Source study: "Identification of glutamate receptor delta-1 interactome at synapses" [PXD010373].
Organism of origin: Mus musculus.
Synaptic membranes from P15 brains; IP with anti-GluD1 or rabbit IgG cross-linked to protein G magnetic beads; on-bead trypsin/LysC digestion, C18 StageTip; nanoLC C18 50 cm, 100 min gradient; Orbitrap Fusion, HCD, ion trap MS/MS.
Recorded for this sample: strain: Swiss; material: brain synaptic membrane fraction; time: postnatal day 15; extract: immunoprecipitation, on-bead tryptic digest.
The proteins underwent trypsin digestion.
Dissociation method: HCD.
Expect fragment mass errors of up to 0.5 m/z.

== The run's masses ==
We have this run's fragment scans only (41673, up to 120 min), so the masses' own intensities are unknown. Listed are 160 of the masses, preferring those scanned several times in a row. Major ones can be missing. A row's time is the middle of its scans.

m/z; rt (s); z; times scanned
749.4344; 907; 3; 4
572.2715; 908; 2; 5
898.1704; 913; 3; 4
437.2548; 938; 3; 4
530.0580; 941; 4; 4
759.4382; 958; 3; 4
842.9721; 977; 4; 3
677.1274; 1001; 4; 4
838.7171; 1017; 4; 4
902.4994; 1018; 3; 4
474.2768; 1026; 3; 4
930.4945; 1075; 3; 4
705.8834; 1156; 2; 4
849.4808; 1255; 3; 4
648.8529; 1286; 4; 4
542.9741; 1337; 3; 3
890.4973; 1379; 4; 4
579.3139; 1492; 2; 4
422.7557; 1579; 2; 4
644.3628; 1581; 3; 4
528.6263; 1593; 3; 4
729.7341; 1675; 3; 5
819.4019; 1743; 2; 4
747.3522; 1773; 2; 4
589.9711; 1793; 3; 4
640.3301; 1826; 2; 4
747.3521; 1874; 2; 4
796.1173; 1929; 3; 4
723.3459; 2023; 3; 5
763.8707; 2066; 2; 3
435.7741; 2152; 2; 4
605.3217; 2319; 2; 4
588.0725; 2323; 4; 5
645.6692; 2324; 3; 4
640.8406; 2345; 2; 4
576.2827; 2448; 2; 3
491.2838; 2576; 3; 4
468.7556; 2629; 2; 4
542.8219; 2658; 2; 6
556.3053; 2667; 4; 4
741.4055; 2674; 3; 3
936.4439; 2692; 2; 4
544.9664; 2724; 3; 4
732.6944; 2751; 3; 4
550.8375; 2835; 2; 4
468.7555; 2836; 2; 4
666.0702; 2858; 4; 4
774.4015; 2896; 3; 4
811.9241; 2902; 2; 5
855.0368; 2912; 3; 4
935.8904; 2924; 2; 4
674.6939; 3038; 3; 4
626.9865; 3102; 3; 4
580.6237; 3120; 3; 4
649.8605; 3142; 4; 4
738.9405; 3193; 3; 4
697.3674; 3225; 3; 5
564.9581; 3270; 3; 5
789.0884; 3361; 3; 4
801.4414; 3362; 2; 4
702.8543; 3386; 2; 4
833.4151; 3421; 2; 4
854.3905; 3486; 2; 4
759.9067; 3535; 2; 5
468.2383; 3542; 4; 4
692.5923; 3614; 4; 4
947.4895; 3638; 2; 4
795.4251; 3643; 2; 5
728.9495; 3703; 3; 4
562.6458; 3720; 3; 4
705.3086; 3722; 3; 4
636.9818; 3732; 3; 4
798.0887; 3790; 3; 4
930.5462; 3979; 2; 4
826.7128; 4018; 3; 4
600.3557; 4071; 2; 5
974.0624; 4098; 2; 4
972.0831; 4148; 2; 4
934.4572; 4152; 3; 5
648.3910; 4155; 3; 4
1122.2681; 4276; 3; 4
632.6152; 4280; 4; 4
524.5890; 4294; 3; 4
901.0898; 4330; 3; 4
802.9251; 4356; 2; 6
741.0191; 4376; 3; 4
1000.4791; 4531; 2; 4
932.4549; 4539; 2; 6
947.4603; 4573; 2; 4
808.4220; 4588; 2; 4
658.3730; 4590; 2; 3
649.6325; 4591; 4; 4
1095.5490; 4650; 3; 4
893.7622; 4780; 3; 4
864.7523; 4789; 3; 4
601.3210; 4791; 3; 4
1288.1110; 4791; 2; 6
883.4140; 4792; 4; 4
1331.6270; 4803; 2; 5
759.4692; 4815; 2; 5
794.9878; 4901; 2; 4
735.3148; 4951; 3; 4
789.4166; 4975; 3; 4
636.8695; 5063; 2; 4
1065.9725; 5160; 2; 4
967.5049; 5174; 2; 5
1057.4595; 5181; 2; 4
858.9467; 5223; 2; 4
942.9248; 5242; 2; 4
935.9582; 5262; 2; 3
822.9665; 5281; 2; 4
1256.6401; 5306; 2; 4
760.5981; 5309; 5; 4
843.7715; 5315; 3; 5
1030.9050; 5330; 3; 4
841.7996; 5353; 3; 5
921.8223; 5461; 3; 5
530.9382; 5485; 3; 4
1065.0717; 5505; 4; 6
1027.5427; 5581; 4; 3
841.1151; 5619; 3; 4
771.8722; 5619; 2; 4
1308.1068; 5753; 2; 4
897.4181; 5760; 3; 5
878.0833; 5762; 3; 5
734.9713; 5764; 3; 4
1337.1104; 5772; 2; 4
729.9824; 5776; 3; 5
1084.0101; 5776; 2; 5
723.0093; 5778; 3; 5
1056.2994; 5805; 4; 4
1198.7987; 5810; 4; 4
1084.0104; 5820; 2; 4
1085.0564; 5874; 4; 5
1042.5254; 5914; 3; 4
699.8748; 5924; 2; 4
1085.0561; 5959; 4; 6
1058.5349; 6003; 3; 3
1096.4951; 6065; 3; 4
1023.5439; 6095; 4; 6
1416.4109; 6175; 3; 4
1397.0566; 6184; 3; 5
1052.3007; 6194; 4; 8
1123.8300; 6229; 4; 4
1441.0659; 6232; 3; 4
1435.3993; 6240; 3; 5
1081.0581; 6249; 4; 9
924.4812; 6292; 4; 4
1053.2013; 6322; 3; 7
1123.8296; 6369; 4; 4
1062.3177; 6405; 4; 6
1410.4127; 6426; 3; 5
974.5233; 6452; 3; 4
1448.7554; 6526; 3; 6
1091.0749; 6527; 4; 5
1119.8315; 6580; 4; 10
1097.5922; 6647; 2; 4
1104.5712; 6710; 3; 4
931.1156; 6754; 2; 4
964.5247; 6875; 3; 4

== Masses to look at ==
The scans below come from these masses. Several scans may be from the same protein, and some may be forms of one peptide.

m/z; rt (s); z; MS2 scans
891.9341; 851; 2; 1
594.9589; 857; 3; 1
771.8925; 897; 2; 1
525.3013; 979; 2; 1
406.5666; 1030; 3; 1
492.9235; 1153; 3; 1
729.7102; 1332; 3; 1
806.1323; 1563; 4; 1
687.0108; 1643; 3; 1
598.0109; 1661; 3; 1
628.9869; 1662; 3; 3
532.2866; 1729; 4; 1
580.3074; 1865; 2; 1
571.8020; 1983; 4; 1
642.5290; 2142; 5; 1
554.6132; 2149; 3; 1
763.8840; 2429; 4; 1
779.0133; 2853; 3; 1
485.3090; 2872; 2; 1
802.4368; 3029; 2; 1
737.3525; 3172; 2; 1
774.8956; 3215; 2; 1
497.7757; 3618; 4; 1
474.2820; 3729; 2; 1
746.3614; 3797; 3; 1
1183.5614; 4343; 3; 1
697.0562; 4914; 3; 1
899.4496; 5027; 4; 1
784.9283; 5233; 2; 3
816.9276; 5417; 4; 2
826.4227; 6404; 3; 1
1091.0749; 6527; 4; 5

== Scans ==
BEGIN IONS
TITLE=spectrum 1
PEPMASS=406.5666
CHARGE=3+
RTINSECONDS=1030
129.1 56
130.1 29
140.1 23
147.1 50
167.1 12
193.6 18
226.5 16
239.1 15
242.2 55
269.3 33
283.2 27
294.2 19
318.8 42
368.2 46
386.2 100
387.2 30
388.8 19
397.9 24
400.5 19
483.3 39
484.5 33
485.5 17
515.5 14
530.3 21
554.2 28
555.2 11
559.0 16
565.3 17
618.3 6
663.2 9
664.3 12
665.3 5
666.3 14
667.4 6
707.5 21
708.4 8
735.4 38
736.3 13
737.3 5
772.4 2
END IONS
Assignment: TGHRIVAPPGGR
Conf.: 0.99
Could also be: none
Protein: Dihydropyrimidinase-related protein 1 (Crmp1, P97427)
Marked peaks:
386.2  y4
193.6  y4++
483.3  y5
242.2  y5++
554.2  y6
530.3  y10++
559.0  y11++
565.3  b5
283.2  b5++
664.3  b6
735.4  b7
368.2  b7++ or y4-H2O
400.5  prec-H2O+++
387.2  y4 iso1
555.2  y6 iso1
665.3  b6 iso1
736.3  b7 iso1

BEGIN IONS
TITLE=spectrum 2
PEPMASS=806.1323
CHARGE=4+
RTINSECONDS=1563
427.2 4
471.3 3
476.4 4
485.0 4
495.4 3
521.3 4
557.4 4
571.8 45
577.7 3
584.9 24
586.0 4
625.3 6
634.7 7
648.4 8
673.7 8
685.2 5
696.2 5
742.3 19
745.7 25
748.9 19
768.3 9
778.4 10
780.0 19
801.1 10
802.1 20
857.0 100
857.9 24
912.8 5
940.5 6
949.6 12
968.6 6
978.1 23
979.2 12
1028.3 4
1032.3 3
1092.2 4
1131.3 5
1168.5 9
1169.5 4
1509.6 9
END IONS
Assignment: VTREQQPEAEVGGQPGPSQDSTSHASDTVAR
Conf.: 0.90
Could also be: none
Protein: Kinase non-catalytic C-lobe domain-containing protein 1 (Kndc1, Q0KK55)
Marked peaks:
648.4  y6
780.0  y15++
857.0  y17++
571.8  y17+++
949.6  y19++
978.1  y20++
1092.2  y22++
742.3  b6
968.6  b8
485.0  b8++
1168.5  b10
584.9  b10++
1509.6  b14
1169.5  b10 iso1

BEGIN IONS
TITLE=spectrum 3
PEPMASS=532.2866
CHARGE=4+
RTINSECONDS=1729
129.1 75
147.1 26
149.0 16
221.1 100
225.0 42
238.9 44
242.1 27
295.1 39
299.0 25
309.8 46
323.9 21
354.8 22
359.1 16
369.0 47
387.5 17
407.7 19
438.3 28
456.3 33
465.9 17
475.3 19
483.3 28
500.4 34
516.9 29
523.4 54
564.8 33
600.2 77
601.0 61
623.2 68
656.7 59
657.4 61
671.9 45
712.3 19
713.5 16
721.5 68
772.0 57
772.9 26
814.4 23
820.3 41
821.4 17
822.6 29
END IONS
Assignment: LKQITTELAEHRSYPPDK
Conf.: 0.99
Could also be: none
Protein: PH and SEC7 domain-containing protein 3 (Psd3, Q2PFD7)
Marked peaks:
147.1  y1
359.1  y3
456.3  y4
600.2  y10++
656.7  y11++
721.5  y12++
772.0  y13++
822.6  y14++
671.9  y17+++
242.1  b2
483.3  b4
814.4  b7
407.7  b7++
129.1  y1-H2O
712.3  y12-H2O++
438.3  y4-H2O or y11+++
564.8  y9++ or b10++

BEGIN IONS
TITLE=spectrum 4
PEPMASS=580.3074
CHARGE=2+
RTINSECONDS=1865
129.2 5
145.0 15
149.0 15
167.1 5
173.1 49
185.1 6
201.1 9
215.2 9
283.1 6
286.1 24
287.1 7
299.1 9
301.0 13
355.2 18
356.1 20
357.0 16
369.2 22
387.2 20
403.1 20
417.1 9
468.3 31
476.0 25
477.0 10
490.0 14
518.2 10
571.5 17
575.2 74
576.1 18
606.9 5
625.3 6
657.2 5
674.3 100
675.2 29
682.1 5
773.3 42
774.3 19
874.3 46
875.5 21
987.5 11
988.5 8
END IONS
Assignment: ERAERELEK
Conf.: 0.95
Could also be: none
Protein: Citron Rho-interacting kinase (Cit, P49025)
Marked peaks:
518.2  y4
674.3  y5
874.3  y7
286.1  b2
657.2  y5-NH3
625.3  b5-NH3
571.5  prec-H2O++
675.2  y5 iso1
875.5  y7 iso1

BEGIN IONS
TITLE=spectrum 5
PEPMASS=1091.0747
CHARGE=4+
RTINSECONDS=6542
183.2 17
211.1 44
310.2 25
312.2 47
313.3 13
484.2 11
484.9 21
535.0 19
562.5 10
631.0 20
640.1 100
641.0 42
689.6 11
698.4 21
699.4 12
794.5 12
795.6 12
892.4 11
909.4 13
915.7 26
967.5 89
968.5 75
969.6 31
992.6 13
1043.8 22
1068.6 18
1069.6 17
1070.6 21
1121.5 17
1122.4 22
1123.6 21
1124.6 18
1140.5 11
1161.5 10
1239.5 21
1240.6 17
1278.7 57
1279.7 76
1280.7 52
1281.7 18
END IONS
Assignment: not identified

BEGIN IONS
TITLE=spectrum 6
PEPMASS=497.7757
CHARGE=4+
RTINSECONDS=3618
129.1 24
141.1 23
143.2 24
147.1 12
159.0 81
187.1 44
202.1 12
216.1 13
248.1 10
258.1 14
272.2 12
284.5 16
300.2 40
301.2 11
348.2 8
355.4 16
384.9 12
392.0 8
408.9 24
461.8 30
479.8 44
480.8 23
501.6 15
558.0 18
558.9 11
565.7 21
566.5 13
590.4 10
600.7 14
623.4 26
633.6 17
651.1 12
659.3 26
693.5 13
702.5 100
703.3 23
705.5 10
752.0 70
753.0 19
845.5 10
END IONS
Assignment: SVLWVSADGLRVVDDKTK
Conf.: 0.99
Could also be: none
Protein: Numb-like protein (Numbl, O08919)
Marked peaks:
147.1  y1
248.1  y2
705.5  y6
623.4  y11++
659.3  y12++
702.5  y13++
752.0  y14++
187.1  b2
300.2  b3
129.1  y1-H2O
693.5  y13-H2O++
633.6  b12-H2O++
272.2  a3
159.0  W immonium

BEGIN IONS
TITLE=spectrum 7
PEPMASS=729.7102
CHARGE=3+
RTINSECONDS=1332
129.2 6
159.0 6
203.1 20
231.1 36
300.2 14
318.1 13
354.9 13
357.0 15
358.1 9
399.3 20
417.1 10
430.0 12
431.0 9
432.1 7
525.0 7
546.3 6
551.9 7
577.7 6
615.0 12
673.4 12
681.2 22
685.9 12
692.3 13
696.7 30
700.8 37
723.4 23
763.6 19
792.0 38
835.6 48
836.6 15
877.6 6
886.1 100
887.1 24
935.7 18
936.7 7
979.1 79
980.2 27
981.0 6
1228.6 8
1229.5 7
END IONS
Assignment: TESVTSGPLSPEGSPSKSPSKK
Conf.: 0.90
Could also be: none
Protein: Beta-adducin (Add2, Q9QYB8)
Marked peaks:
546.3  y5
430.0  y8++
1228.6  y12
615.0  y12++
763.6  y15++
792.0  y16++
835.6  y17++
886.1  y18++
935.7  y19++
979.1  y20++
231.1  b2
318.1  b3
417.1  b4
681.2  b21+++
129.2  y1-H2O
300.2  b3-H2O
203.1  a2
1229.5  y12 iso1

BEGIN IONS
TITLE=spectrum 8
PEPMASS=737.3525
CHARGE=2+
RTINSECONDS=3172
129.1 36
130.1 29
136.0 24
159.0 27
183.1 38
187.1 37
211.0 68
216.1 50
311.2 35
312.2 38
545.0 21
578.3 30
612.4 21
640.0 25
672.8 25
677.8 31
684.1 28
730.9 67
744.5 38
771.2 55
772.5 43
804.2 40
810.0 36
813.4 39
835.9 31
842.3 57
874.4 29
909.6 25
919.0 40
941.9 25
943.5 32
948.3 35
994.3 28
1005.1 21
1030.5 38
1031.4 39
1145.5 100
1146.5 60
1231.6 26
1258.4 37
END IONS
Assignment: NTIDSTASFSQFR
Conf.: 0.99
Could also be: none
Protein: CDK5 and ABL1 enzyme substrate 1 (Cables1, Q9ESJ1)
Marked peaks:
684.1  y5
771.2  y6
842.3  y7
943.5  y8
1030.5  y9
1145.5  y10
1258.4  y11
216.1  b2
311.2  b3-H2O
312.2  b3-NH3
1146.5  y10 iso1

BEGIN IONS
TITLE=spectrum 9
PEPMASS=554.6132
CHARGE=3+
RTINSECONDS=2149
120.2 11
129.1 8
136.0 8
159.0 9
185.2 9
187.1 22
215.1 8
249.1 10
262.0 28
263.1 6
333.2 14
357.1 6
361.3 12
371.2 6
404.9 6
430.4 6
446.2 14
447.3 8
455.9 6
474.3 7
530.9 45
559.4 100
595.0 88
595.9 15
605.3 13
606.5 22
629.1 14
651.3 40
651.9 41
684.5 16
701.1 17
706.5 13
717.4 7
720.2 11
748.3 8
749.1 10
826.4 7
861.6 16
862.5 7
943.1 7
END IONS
Assignment: GGFVLAGPGDADGASSRK
Conf.: 0.90
Could also be: none
Protein: Junctophilin-4 (Jph4, Q80WT0)
Marked peaks:
605.3  y6
720.2  y7
530.9  y11++
559.4  y12++
595.0  y13++
651.3  y14++
701.1  y15++
262.0  b3
361.3  b4
474.3  b5
129.1  y1-H2O
333.2  a4
446.2  a5
120.2  F immonium

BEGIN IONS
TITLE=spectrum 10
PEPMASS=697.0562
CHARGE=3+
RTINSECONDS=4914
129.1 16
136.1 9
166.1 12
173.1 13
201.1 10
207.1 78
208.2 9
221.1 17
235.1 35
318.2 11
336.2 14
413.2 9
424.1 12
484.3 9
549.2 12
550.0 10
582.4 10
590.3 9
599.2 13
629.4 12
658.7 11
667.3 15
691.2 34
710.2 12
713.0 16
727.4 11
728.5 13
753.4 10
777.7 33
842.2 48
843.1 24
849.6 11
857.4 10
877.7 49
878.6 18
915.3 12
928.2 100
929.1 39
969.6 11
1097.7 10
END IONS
Assignment: SFTAEEDIVKLQVINLAAK
Conf.: 0.99
Could also be: none
Protein: AP-3 complex subunit beta-2 (Ap3b2, Q9JME5)
Marked peaks:
629.4  y6
728.5  y7
969.6  y9
1097.7  y10
549.2  y10++
599.2  y11++
713.0  y13++
777.7  y14++
842.2  y15++
877.7  y16++
928.2  y17++
235.1  b2
336.2  b3
129.1  y1-H2O
201.1  y2-NH3
318.2  b3-H2O
207.1  a2
691.2  prec-H2O+++

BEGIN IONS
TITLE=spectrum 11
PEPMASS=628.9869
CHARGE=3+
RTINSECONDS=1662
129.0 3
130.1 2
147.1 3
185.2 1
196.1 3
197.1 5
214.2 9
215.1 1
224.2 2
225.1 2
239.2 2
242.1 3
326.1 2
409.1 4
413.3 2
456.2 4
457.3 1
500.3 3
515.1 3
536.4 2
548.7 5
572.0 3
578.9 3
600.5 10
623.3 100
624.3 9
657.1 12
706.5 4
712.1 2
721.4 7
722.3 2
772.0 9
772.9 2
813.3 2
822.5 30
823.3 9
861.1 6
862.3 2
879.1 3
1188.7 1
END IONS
Against scan 3, the neutral mass is about 241.18 Da lighter. Shared peaks include scan 3's y1, y4, y10++, y11++, y12++, y13++ and y14++. Shifted by that mass: that scan's b4 to 242.1 (b2 here).
Assignment: QITTELAEHRSYPPDK
Conf.: 0.99
Could also be: none
Protein: PH and SEC7 domain-containing protein 3 (Psd3, Q2PFD7)
Marked peaks:
147.1  y1
456.2  y4
500.3  y8++
600.5  y10++
657.1  y11++
721.4  y12++
772.0  y13++
515.1  y13+++
822.5  y14++
548.7  y14+++
879.1  y15++
242.1  b2
129.0  y1-H2O
326.1  b3-NH3
861.1  b15-H2O++
214.2  a2
623.3  prec-H2O+++
457.3  y4 iso1

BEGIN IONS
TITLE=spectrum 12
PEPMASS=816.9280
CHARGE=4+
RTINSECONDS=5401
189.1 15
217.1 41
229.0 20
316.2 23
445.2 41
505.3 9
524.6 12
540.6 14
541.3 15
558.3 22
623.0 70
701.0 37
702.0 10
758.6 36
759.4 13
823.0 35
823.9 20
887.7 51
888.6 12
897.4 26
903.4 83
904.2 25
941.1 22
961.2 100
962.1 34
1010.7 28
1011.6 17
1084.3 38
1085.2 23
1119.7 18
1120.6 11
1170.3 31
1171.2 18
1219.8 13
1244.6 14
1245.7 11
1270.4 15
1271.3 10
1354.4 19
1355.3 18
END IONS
Assignment: SEVEIPATVTAFVFEEDGVPVPALRQHAQK
Conf.: 0.99
Could also be: none
Protein: Beta-adducin (Add2, Q9QYB8)
Marked peaks:
1244.6  y11
623.0  y11++
701.0  y13++
758.6  y14++
823.0  y15++
887.7  y16++
961.2  y17++
1010.7  y18++
1084.3  y19++
1119.7  y20++
1170.3  y21++
1219.8  y22++
1270.4  y23++
1354.4  y25++
903.4  y25+++
941.1  y26+++
217.1  b2
316.2  b3
445.2  b4
558.3  b5
189.1  a2

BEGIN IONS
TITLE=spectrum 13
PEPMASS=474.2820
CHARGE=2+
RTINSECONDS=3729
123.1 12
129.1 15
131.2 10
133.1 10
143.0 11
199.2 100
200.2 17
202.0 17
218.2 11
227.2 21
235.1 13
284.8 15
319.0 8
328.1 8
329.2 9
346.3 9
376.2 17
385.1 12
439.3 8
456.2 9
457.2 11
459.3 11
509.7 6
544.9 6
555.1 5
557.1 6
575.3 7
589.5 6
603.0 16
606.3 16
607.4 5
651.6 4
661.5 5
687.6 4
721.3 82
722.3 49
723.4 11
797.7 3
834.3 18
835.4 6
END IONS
Assignment: LIDFLQAK
Conf.: 0.99
Could also be: none
Protein: Citron Rho-interacting kinase (Cit, P49025)
Marked peaks:
218.2  y2
346.3  y3
459.3  y4
606.3  y5
721.3  y6
834.3  y7
227.2  b2
129.1  y1-H2O
328.1  y3-H2O
329.2  y3-NH3
589.5  y5-NH3
199.2  a2
607.4  y5 iso1
722.3  y6 iso1
835.4  y7 iso1

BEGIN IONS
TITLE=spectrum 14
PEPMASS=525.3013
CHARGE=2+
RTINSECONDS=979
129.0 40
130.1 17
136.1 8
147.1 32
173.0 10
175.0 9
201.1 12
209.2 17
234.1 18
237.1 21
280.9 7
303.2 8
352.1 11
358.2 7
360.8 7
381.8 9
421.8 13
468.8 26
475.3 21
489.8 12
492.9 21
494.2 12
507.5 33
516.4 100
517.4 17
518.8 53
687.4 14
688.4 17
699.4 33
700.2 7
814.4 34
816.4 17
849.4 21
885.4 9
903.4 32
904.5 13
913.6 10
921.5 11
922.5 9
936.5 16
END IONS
Assignment: LSSLRASTSK
Conf.: 0.99
Could also be: none
Protein: Small ribosomal subunit protein eS6 (Rps6, P62754)
Marked peaks:
147.1  y1
234.1  y2
381.8  y7++
849.4  y8
936.5  y9
468.8  y9++
201.1  b2
358.2  b7++
816.4  b8
903.4  b9
129.0  y1-H2O
885.4  b9-H2O
173.0  a2
516.4  prec-H2O++
904.5  b9 iso1

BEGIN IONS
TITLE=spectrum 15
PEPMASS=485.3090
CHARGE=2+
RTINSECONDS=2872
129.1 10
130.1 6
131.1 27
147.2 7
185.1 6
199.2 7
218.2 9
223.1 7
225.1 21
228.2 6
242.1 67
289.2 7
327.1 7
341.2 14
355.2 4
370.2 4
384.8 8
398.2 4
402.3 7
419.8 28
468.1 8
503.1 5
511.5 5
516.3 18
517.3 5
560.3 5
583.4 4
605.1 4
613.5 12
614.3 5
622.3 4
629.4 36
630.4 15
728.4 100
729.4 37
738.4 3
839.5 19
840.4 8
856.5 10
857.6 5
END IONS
Assignment: LQVINLAAK
Conf.: 0.99
Could also be: none
Protein: AP-3 complex subunit beta-2 (Ap3b2, Q9JME5)
Marked peaks:
147.2  y1
218.2  y2
289.2  y3
402.3  y4
516.3  y5
629.4  y6
728.4  y7
856.5  y8
242.1  b2
341.2  b3
129.1  y1-H2O
839.5  y8-NH3
225.1  b2-NH3
517.3  y5 iso1
630.4  y6 iso1
729.4  y7 iso1
840.4  y8-NH3 iso1
857.6  y8 iso1

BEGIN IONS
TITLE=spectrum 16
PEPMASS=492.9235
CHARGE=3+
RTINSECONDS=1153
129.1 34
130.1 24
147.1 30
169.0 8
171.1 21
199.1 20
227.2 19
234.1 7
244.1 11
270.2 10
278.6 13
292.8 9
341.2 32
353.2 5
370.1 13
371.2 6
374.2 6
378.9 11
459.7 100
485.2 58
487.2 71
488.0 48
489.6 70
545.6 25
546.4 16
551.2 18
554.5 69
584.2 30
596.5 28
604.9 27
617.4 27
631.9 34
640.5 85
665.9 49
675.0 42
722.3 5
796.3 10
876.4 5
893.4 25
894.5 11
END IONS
Assignment: QGRDGKPGPPGEPGK
Conf.: 0.98
Could also be: none
Protein: Collagen, type XXII, alpha 1 (Col22a1, E9Q7P1)
Marked peaks:
147.1  y1
487.2  y5
244.1  y5++
584.2  y6
341.2  y7++
675.0  y14++
796.3  b8
893.4  b9
665.9  b14++
129.1  y1-H2O
169.0  b2-NH3
722.3  b7-NH3
876.4  b9-NH3
292.8  y6++ or b9-H2O+++
370.1  b7++ or y8++
894.5  b9 iso1

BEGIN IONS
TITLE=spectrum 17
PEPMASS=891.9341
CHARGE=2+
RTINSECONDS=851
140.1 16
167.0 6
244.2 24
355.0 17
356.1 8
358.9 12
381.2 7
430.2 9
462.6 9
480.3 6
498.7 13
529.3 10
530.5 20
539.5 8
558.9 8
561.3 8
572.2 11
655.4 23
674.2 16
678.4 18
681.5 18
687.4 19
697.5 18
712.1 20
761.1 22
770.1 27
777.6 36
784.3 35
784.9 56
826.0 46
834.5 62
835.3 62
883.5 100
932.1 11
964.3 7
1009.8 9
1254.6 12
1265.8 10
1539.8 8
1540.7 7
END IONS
Assignment: KSPSEGTDEKANGTHPK
Conf.: 0.90
Could also be: none
Protein: PH and SEC7 domain-containing protein 3 (Psd3, Q2PFD7)
Marked peaks:
244.2  y2
381.2  y3
539.5  y5
1254.6  y12
529.3  b5
687.4  b7
530.5  b10++
1539.8  b15
964.3  y9-NH3
784.3  y15++ or b8-H2O
1540.7  b15 iso1

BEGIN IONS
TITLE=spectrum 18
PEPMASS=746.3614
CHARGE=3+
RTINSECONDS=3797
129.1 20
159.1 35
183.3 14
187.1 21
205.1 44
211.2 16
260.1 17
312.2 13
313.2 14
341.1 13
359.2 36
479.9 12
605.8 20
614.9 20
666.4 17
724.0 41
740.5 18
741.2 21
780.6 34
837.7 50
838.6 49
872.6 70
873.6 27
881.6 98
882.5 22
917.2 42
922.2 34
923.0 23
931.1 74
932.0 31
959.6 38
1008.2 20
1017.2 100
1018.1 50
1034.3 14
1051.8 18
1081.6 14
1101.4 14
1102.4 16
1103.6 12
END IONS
Assignment: QRDLYRPLSSDDLDSVGDSV
Conf.: 0.90
Could also be: none
Protein: Isoform 2 of Serine/threonine-protein kinase DCLK1 (Dclk1, Q9JLM8-2)
Marked peaks:
205.1  y2
666.4  b11++
724.0  b12++
780.6  b13++
837.7  b14++
881.6  b15++
931.1  b16++
959.6  b17++
1017.2  b18++
187.1  y2-H2O
872.6  b15-H2O++
922.2  b16-H2O++
1008.2  b18-H2O++
1051.8  b19-H2O++
740.5  prec-H2O+++

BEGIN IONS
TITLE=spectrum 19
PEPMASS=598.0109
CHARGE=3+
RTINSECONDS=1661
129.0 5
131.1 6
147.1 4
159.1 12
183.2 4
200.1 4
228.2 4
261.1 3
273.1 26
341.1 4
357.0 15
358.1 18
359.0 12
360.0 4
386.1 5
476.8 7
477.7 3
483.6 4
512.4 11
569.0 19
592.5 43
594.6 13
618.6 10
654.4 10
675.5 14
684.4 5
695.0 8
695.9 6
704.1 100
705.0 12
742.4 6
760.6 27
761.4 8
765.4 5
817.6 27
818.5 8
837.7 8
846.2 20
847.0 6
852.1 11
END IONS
Assignment: TGNLGNVVHIERLKNK
Conf.: 0.99
Could also be: none
Protein: Ribosomal protein eL22-like 1 (Rpl22l1, Q9D7S7)
Marked peaks:
147.1  y1
261.1  y2
569.0  y9++
618.6  y10++
675.5  y11++
704.1  y12++
760.6  y13++
817.6  y14++
846.2  y15++
159.1  b2
273.1  b3
386.1  b4
129.0  y1-H2O
695.0  y12-H2O++

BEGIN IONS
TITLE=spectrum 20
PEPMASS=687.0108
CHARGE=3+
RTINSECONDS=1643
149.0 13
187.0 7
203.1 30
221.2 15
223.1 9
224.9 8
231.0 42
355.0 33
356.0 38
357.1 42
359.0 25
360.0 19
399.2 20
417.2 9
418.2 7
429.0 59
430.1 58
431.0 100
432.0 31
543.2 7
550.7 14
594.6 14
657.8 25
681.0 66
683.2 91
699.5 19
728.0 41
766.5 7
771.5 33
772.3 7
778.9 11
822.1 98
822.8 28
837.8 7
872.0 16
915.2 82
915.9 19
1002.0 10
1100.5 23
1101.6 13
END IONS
Compared with scan 7, this peptide measures about 128.10 Da lighter. The peaks in common include scan 7's b2 and b4. Shifted by that mass, divided by the ion's charge: scan 7's y12 to 1100.5 (y11 here), y12++ to 550.7 (y11++ here), y15++ to 699.5 (y14++ here), y16++ to 728.0 (y15++ here), y17++ to 771.5 (y16++ here).
Assignment: TESVTSGPLSPEGSPSKSPSK
Conf.: 0.90
Could also be: none
Protein: Beta-adducin (Add2, Q9QYB8)
Marked peaks:
1100.5  y11
550.7  y11++
594.6  y12++
699.5  y14++
728.0  y15++
771.5  y16++
822.1  y17++
915.2  y19++
231.0  b2
417.2  b4
399.2  b4-H2O
203.1  a2
681.0  prec-H2O+++
1101.6  y11 iso1

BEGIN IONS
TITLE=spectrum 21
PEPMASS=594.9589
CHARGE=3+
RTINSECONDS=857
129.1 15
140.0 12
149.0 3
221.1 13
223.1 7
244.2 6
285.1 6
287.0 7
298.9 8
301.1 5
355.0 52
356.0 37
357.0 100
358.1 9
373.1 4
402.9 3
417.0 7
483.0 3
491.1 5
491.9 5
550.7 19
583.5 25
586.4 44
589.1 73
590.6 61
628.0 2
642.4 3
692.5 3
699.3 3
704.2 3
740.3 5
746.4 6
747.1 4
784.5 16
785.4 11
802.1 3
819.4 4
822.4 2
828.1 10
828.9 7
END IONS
Assignment: KSPSEGTDEKANGTHPK
Conf.: 0.90
Could also be: none
Protein: PH and SEC7 domain-containing protein 3 (Psd3, Q2PFD7)
Marked peaks:
244.2  y2
628.0  y12++
692.5  y13++
784.5  y15++
828.1  y16++
586.4  b6
129.1  y1-H2O
589.1  prec-H2O+++

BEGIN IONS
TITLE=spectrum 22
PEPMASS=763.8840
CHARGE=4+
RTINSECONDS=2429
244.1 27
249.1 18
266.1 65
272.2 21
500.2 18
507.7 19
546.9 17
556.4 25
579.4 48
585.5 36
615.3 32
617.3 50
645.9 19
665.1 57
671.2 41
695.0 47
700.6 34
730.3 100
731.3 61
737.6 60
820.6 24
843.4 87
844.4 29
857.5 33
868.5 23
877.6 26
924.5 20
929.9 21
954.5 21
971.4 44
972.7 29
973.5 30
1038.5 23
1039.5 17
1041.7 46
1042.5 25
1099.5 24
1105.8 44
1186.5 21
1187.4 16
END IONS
Assignment: HQPPPIRNLHQSNFSLSGAQIDDNNPR
Conf.: 0.99
Could also be: none
Protein: Dihydropyrimidinase-related protein 1 (Crmp1, P97427)
Marked peaks:
272.2  y2
500.2  y4
615.3  y5
730.3  y6
843.4  y7
971.4  y8
1042.5  y9
1099.5  y10
1186.5  y11
929.9  y25+++
266.1  b2
556.4  b14+++
877.6  b15++
585.5  b15+++
671.2  b18+++
1041.7  b19++
695.0  b19+++
1105.8  b20++
737.6  b20+++
954.5  y8-NH3
249.1  b2-NH3
731.3  y6 iso1
844.4  y7 iso1
1187.4  y11 iso1

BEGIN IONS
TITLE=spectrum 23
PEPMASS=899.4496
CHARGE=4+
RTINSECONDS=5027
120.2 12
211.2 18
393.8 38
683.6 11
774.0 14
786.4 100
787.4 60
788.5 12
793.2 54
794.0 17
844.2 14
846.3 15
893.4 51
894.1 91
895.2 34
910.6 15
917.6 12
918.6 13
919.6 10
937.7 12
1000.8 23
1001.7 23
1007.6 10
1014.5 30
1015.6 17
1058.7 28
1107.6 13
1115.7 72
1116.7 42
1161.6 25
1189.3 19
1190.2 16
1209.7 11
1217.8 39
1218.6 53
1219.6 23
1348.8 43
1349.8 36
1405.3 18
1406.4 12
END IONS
Assignment: AAMRETWLSENQRLVSQDNFGFDLPAVEAATK
Conf.: 0.90
Could also be: none
Protein: Spectrin beta chain, non-erythrocytic 1 (Sptbn1, Q62261)
Marked peaks:
786.4  y8
393.8  y8++
1014.5  y10
1161.6  y11
1218.6  y12
683.6  y13++
846.3  b7
844.2  b14++
893.4  b15++
1000.8  b17++
1058.7  b18++
1115.7  b19++
1189.3  b20++
793.2  b20+++
1217.8  b21++
1348.8  b23++
1405.3  b24++
120.2  F immonium
787.4  y8 iso1
1015.6  y10 iso1
1219.6  y12 iso1

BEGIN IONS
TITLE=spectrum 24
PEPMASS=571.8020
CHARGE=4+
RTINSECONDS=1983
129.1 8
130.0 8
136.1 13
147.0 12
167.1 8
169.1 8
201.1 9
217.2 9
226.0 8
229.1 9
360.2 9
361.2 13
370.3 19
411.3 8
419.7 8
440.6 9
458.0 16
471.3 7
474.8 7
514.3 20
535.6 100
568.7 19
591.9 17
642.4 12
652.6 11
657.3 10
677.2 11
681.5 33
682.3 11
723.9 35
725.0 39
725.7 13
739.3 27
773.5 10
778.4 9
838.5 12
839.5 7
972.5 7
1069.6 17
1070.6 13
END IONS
Assignment: GRAQTPQVYTIPPPREQMSK
Conf.: 0.90
Could also be: none
Protein: Ig gamma-3 chain C region (P03987)
Marked peaks:
147.0  y1
778.4  y6
972.5  y8
1069.6  y9
535.6  y9++
591.9  y10++
642.4  y11++
723.9  y12++
773.5  y13++
514.3  b5
739.3  b7
370.3  b7++
838.5  b8
419.7  b8++
657.3  b12++
129.1  y1-H2O
130.0  y1-NH3
217.2  y2-NH3
136.1  Y immonium
839.5  b8 iso1
1070.6  y9 iso1

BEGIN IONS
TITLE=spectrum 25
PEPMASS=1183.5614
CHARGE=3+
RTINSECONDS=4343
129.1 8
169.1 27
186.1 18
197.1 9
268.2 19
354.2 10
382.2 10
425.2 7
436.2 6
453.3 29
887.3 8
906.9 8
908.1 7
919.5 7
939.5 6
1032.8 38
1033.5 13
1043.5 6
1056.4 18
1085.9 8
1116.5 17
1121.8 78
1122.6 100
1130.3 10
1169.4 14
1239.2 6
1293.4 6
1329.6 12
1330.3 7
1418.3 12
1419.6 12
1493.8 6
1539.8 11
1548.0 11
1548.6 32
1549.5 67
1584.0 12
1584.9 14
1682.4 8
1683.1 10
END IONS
Assignment: GQPVAPYNTTQFLMDDHDQEEPDLKTGLYPK at M+1
Conf.: 0.60
Could also be: none
Protein: Protein HEXIM1 (Hexim1, Q8R409), if the peptide is right
Marked peaks:
919.5  y8
1122.6  y19++
1418.3  y24++
1548.0  y26++
1032.8  y26+++
1584.0  y27++
1056.4  y27+++
1121.8  y29+++
186.1  b2
382.2  b4
453.3  b5
129.1  y1-H2O
169.1  b2-NH3
436.2  b5-NH3
354.2  a4
425.2  a5

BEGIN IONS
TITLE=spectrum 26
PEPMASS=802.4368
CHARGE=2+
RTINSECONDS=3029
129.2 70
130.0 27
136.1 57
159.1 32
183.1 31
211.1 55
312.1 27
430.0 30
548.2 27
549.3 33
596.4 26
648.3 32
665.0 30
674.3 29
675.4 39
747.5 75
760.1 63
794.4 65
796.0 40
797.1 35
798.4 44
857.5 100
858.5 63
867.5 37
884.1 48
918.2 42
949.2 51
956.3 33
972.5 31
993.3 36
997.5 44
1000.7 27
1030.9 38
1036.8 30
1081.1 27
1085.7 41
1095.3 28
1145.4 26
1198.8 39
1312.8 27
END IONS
Assignment: KYNLEVPLVSEQGK
Conf.: 0.99
Could also be: none
Protein: High affinity immunoglobulin gamma Fc receptor I (Fcgr1, P26151)
Marked peaks:
548.2  y5
857.5  y8
956.3  y9
1085.7  y10
1198.8  y11
1312.8  y12
648.3  b5
747.5  b6
129.2  y1-H2O
136.1  Y immonium
858.5  y8 iso1

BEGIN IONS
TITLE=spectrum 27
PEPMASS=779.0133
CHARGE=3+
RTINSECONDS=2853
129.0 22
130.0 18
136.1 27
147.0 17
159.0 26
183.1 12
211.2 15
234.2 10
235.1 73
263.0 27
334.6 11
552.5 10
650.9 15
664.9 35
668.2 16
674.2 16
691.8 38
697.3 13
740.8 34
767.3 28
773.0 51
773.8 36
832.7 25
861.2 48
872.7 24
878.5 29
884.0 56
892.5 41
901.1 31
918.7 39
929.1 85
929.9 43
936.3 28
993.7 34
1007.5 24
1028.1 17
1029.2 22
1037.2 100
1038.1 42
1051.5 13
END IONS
Assignment: DFSETYERYHAESLQNMSK
Conf.: 0.99
Could also be: none
Protein: Protein HEXIM1 (Hexim1, Q8R409)
Marked peaks:
147.0  y1
234.2  y2
183.1  y3++
936.3  y8
1007.5  y9
878.5  y14++
993.7  y16++
1037.2  y17++
740.8  y18+++
263.0  b2
664.9  b10++
1051.5  b17++
129.0  y1-H2O
235.1  a2
929.1  y15++ or b15++
1028.1  y17-H2O++ or b8
773.0  prec-H2O+++
136.1  Y immonium

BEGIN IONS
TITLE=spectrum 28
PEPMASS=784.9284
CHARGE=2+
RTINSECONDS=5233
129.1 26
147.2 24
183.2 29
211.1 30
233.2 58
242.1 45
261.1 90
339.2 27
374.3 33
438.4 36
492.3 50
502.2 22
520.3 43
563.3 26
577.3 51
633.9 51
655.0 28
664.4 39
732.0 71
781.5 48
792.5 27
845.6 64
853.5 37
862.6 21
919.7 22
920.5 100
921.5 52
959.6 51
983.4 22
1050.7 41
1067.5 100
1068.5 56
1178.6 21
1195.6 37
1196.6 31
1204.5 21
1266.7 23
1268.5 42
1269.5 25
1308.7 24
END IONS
Assignment: no peptide assigned

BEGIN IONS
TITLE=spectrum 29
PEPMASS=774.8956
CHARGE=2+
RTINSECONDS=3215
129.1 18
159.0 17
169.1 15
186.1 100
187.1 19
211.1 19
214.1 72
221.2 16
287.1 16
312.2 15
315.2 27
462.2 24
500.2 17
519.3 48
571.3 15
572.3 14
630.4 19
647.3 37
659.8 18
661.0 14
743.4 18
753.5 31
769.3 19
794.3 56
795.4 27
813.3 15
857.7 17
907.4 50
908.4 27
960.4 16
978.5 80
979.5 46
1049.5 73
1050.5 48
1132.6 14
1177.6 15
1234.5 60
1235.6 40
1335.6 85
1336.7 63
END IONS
Assignment: NVTGQAALFQGPSMK
Conf.: 0.99
Could also be: none
Protein: Phosphatase and actin regulator 3 (Phactr3, Q8BYK5)
Marked peaks:
462.2  y4
519.3  y5
647.3  y6
794.3  y7
907.4  y8
978.5  y9
1049.5  y10
1177.6  y11
1234.5  y12
1335.6  y13
214.1  b2
315.2  b3
500.2  b5
571.3  b6
129.1  y1-H2O
960.4  y9-H2O
186.1  a2
287.1  a3
795.4  y7 iso1
908.4  y8 iso1
979.5  y9 iso1
1050.5  y10 iso1
1235.6  y12 iso1
1336.7  y13 iso1

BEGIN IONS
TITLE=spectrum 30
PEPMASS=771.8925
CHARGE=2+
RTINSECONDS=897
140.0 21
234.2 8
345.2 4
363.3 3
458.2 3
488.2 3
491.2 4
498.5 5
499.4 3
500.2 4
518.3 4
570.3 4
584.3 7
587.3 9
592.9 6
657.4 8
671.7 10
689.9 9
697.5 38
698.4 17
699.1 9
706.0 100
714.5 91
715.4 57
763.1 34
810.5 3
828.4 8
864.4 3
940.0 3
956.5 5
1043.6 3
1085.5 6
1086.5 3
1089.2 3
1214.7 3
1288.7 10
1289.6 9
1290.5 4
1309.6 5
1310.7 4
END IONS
Assignment: LSQEEQLKSHESK
Conf.: 0.99
Could also be: none
Protein: PH and SEC7 domain-containing protein 3 (Psd3, Q2PFD7)
Marked peaks:
234.2  y2
363.3  y3
500.2  y4
1085.5  y9
1214.7  y10
671.7  y11++
458.2  b4
1043.6  b9
1309.6  b11
345.2  y3-H2O
689.9  b12-H2O++
587.3  y5 or b5
763.1  prec-H2O++
1086.5  y9 iso1
1310.7  b11 iso1

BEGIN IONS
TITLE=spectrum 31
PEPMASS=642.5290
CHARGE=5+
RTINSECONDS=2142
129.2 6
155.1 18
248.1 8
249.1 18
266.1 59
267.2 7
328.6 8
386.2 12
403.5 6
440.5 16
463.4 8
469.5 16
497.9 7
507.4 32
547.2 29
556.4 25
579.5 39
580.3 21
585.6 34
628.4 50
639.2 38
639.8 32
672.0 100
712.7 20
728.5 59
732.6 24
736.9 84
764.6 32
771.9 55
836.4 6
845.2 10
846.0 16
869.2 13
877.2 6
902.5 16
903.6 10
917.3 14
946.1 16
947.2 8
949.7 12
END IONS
Against scan 22, the neutral mass is about 156.10 Da heavier. Recurring here: scan 22's b2, b14+++ and b15+++.
Assignment: HQPPPIRNLHQSNFSLSGAQIDDNNPRR
Conf.: 0.90
Could also be: none
Protein: Dihydropyrimidinase-related protein 1 (Crmp1, P97427)
Marked peaks:
328.6  y5++
386.2  y6++
628.4  y11++
672.0  y12++
728.5  y13++
771.9  y14++
845.2  y15++
902.5  y16++
946.1  y17++
917.3  y24+++
949.7  y25+++
266.1  b2
556.4  b14+++
585.6  b15+++
836.4  y15-H2O++
248.1  b2-H2O
249.1  b2-NH3
639.2  prec-H2O^5

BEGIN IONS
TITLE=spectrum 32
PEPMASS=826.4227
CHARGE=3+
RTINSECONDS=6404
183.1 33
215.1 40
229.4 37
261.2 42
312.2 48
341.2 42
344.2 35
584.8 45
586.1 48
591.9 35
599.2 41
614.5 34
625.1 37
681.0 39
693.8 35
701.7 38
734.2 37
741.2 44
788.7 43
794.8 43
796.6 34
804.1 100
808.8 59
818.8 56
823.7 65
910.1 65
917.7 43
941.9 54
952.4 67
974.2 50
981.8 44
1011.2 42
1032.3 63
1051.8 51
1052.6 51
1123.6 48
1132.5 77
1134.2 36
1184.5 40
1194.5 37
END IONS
Assignment: VDEATSGLIRELAAVEDELYQR
Conf.: 0.90
Could also be: none
Protein: BRD4-interacting chromatin-remodeling complex-associated protein (Bicra, F8VPZ9)
Marked peaks:
823.7  y6
952.4  y7
1051.8  y8
796.6  y13++
981.8  y17++
1032.3  y18++
1132.5  y20++
215.1  b2

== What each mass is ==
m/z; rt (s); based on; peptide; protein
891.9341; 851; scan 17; KSPSEGTDEKANGTHPK; Psd3
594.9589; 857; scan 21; KSPSEGTDEKANGTHPK; Psd3
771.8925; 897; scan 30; LSQEEQLKSHESK; Psd3
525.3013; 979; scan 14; LSSLRASTSK; Rps6
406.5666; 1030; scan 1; TGHRIVAPPGGR; Crmp1
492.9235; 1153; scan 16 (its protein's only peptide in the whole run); QGRDGKPGPPGEPGK; Col22a1 (rests on one peptide)
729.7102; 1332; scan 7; TESVTSGPLSPEGSPSKSPSKK; Add2
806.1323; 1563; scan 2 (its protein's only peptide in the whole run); VTREQQPEAEVGGQPGPSQDSTSHASDTVAR; Kndc1 (rests on one peptide)
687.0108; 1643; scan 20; TESVTSGPLSPEGSPSKSPSK; Add2
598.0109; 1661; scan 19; TGNLGNVVHIERLKNK; Rpl22l1
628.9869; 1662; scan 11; QITTELAEHRSYPPDK; Psd3
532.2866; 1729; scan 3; LKQITTELAEHRSYPPDK; Psd3
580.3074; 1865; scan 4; ERAERELEK; Cit
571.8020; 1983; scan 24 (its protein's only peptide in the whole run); GRAQTPQVYTIPPPREQMSK; Ig gamma-3 chain C region (P03987) (rests on one peptide)
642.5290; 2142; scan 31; HQPPPIRNLHQSNFSLSGAQIDDNNPRR; Crmp1
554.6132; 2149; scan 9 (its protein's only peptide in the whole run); GGFVLAGPGDADGASSRK; Jph4 (rests on one peptide)
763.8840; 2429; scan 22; HQPPPIRNLHQSNFSLSGAQIDDNNPR; Crmp1
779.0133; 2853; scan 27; DFSETYERYHAESLQNMSK; Hexim1
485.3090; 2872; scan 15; LQVINLAAK; Ap3b2
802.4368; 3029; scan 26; KYNLEVPLVSEQGK; Fcgr1
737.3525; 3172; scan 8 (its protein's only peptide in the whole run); NTIDSTASFSQFR; Cables1 (rests on one peptide)
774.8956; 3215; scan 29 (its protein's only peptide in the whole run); NVTGQAALFQGPSMK; Phactr3 (rests on one peptide)
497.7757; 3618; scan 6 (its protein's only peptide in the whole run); SVLWVSADGLRVVDDKTK; Numbl (rests on one peptide)
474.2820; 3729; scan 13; LIDFLQAK; Cit
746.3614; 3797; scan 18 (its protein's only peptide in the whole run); QRDLYRPLSSDDLDSVGDSV; Dclk1 (rests on one peptide)
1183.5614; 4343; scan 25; GQPVAPYNTTQFLMDDHDQEEPDLKTGLYPK at M+1 (uncertain); Hexim1, if the peptide is right
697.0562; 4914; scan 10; SFTAEEDIVKLQVINLAAK; Ap3b2
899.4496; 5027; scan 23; AAMRETWLSENQRLVSQDNFGFDLPAVEAATK; Sptbn1
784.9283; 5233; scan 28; no label; -
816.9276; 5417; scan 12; SEVEIPATVTAFVFEEDGVPVPALRQHAQK; Add2
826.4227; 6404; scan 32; VDEATSGLIRELAAVEDELYQR; Bicra
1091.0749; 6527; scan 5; no label; -

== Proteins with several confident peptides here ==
- Scans 1, 22 and 31: 3 peptides of Dihydropyrimidinase-related protein 1 (Crmp1, P97427). These scans cover residues 526-565 of its 572 residues.
- Scans 3, 11, 17, 21 and 30: 4 peptides of PH and SEC7 domain-containing protein 3 (Psd3, Q2PFD7). These scans cover residues 736-752 and 916-946 of its 1037 residues.
- Scans 4 and 13: 2 peptides of Citron Rho-interacting kinase (Cit, P49025). These scans cover residues 666-674 and 1263-1270 of its 2055 residues.
- Scans 7, 12 and 20: 3 peptides of Beta-adducin (Add2, Q9QYB8). These scans cover residues 396-425 and 683-704 of its 725 residues.
- Scans 10 and 15: 2 peptides of AP-3 complex subunit beta-2 (Ap3b2, Q9JME5). These scans cover residues 529-547 of its 1082 residues.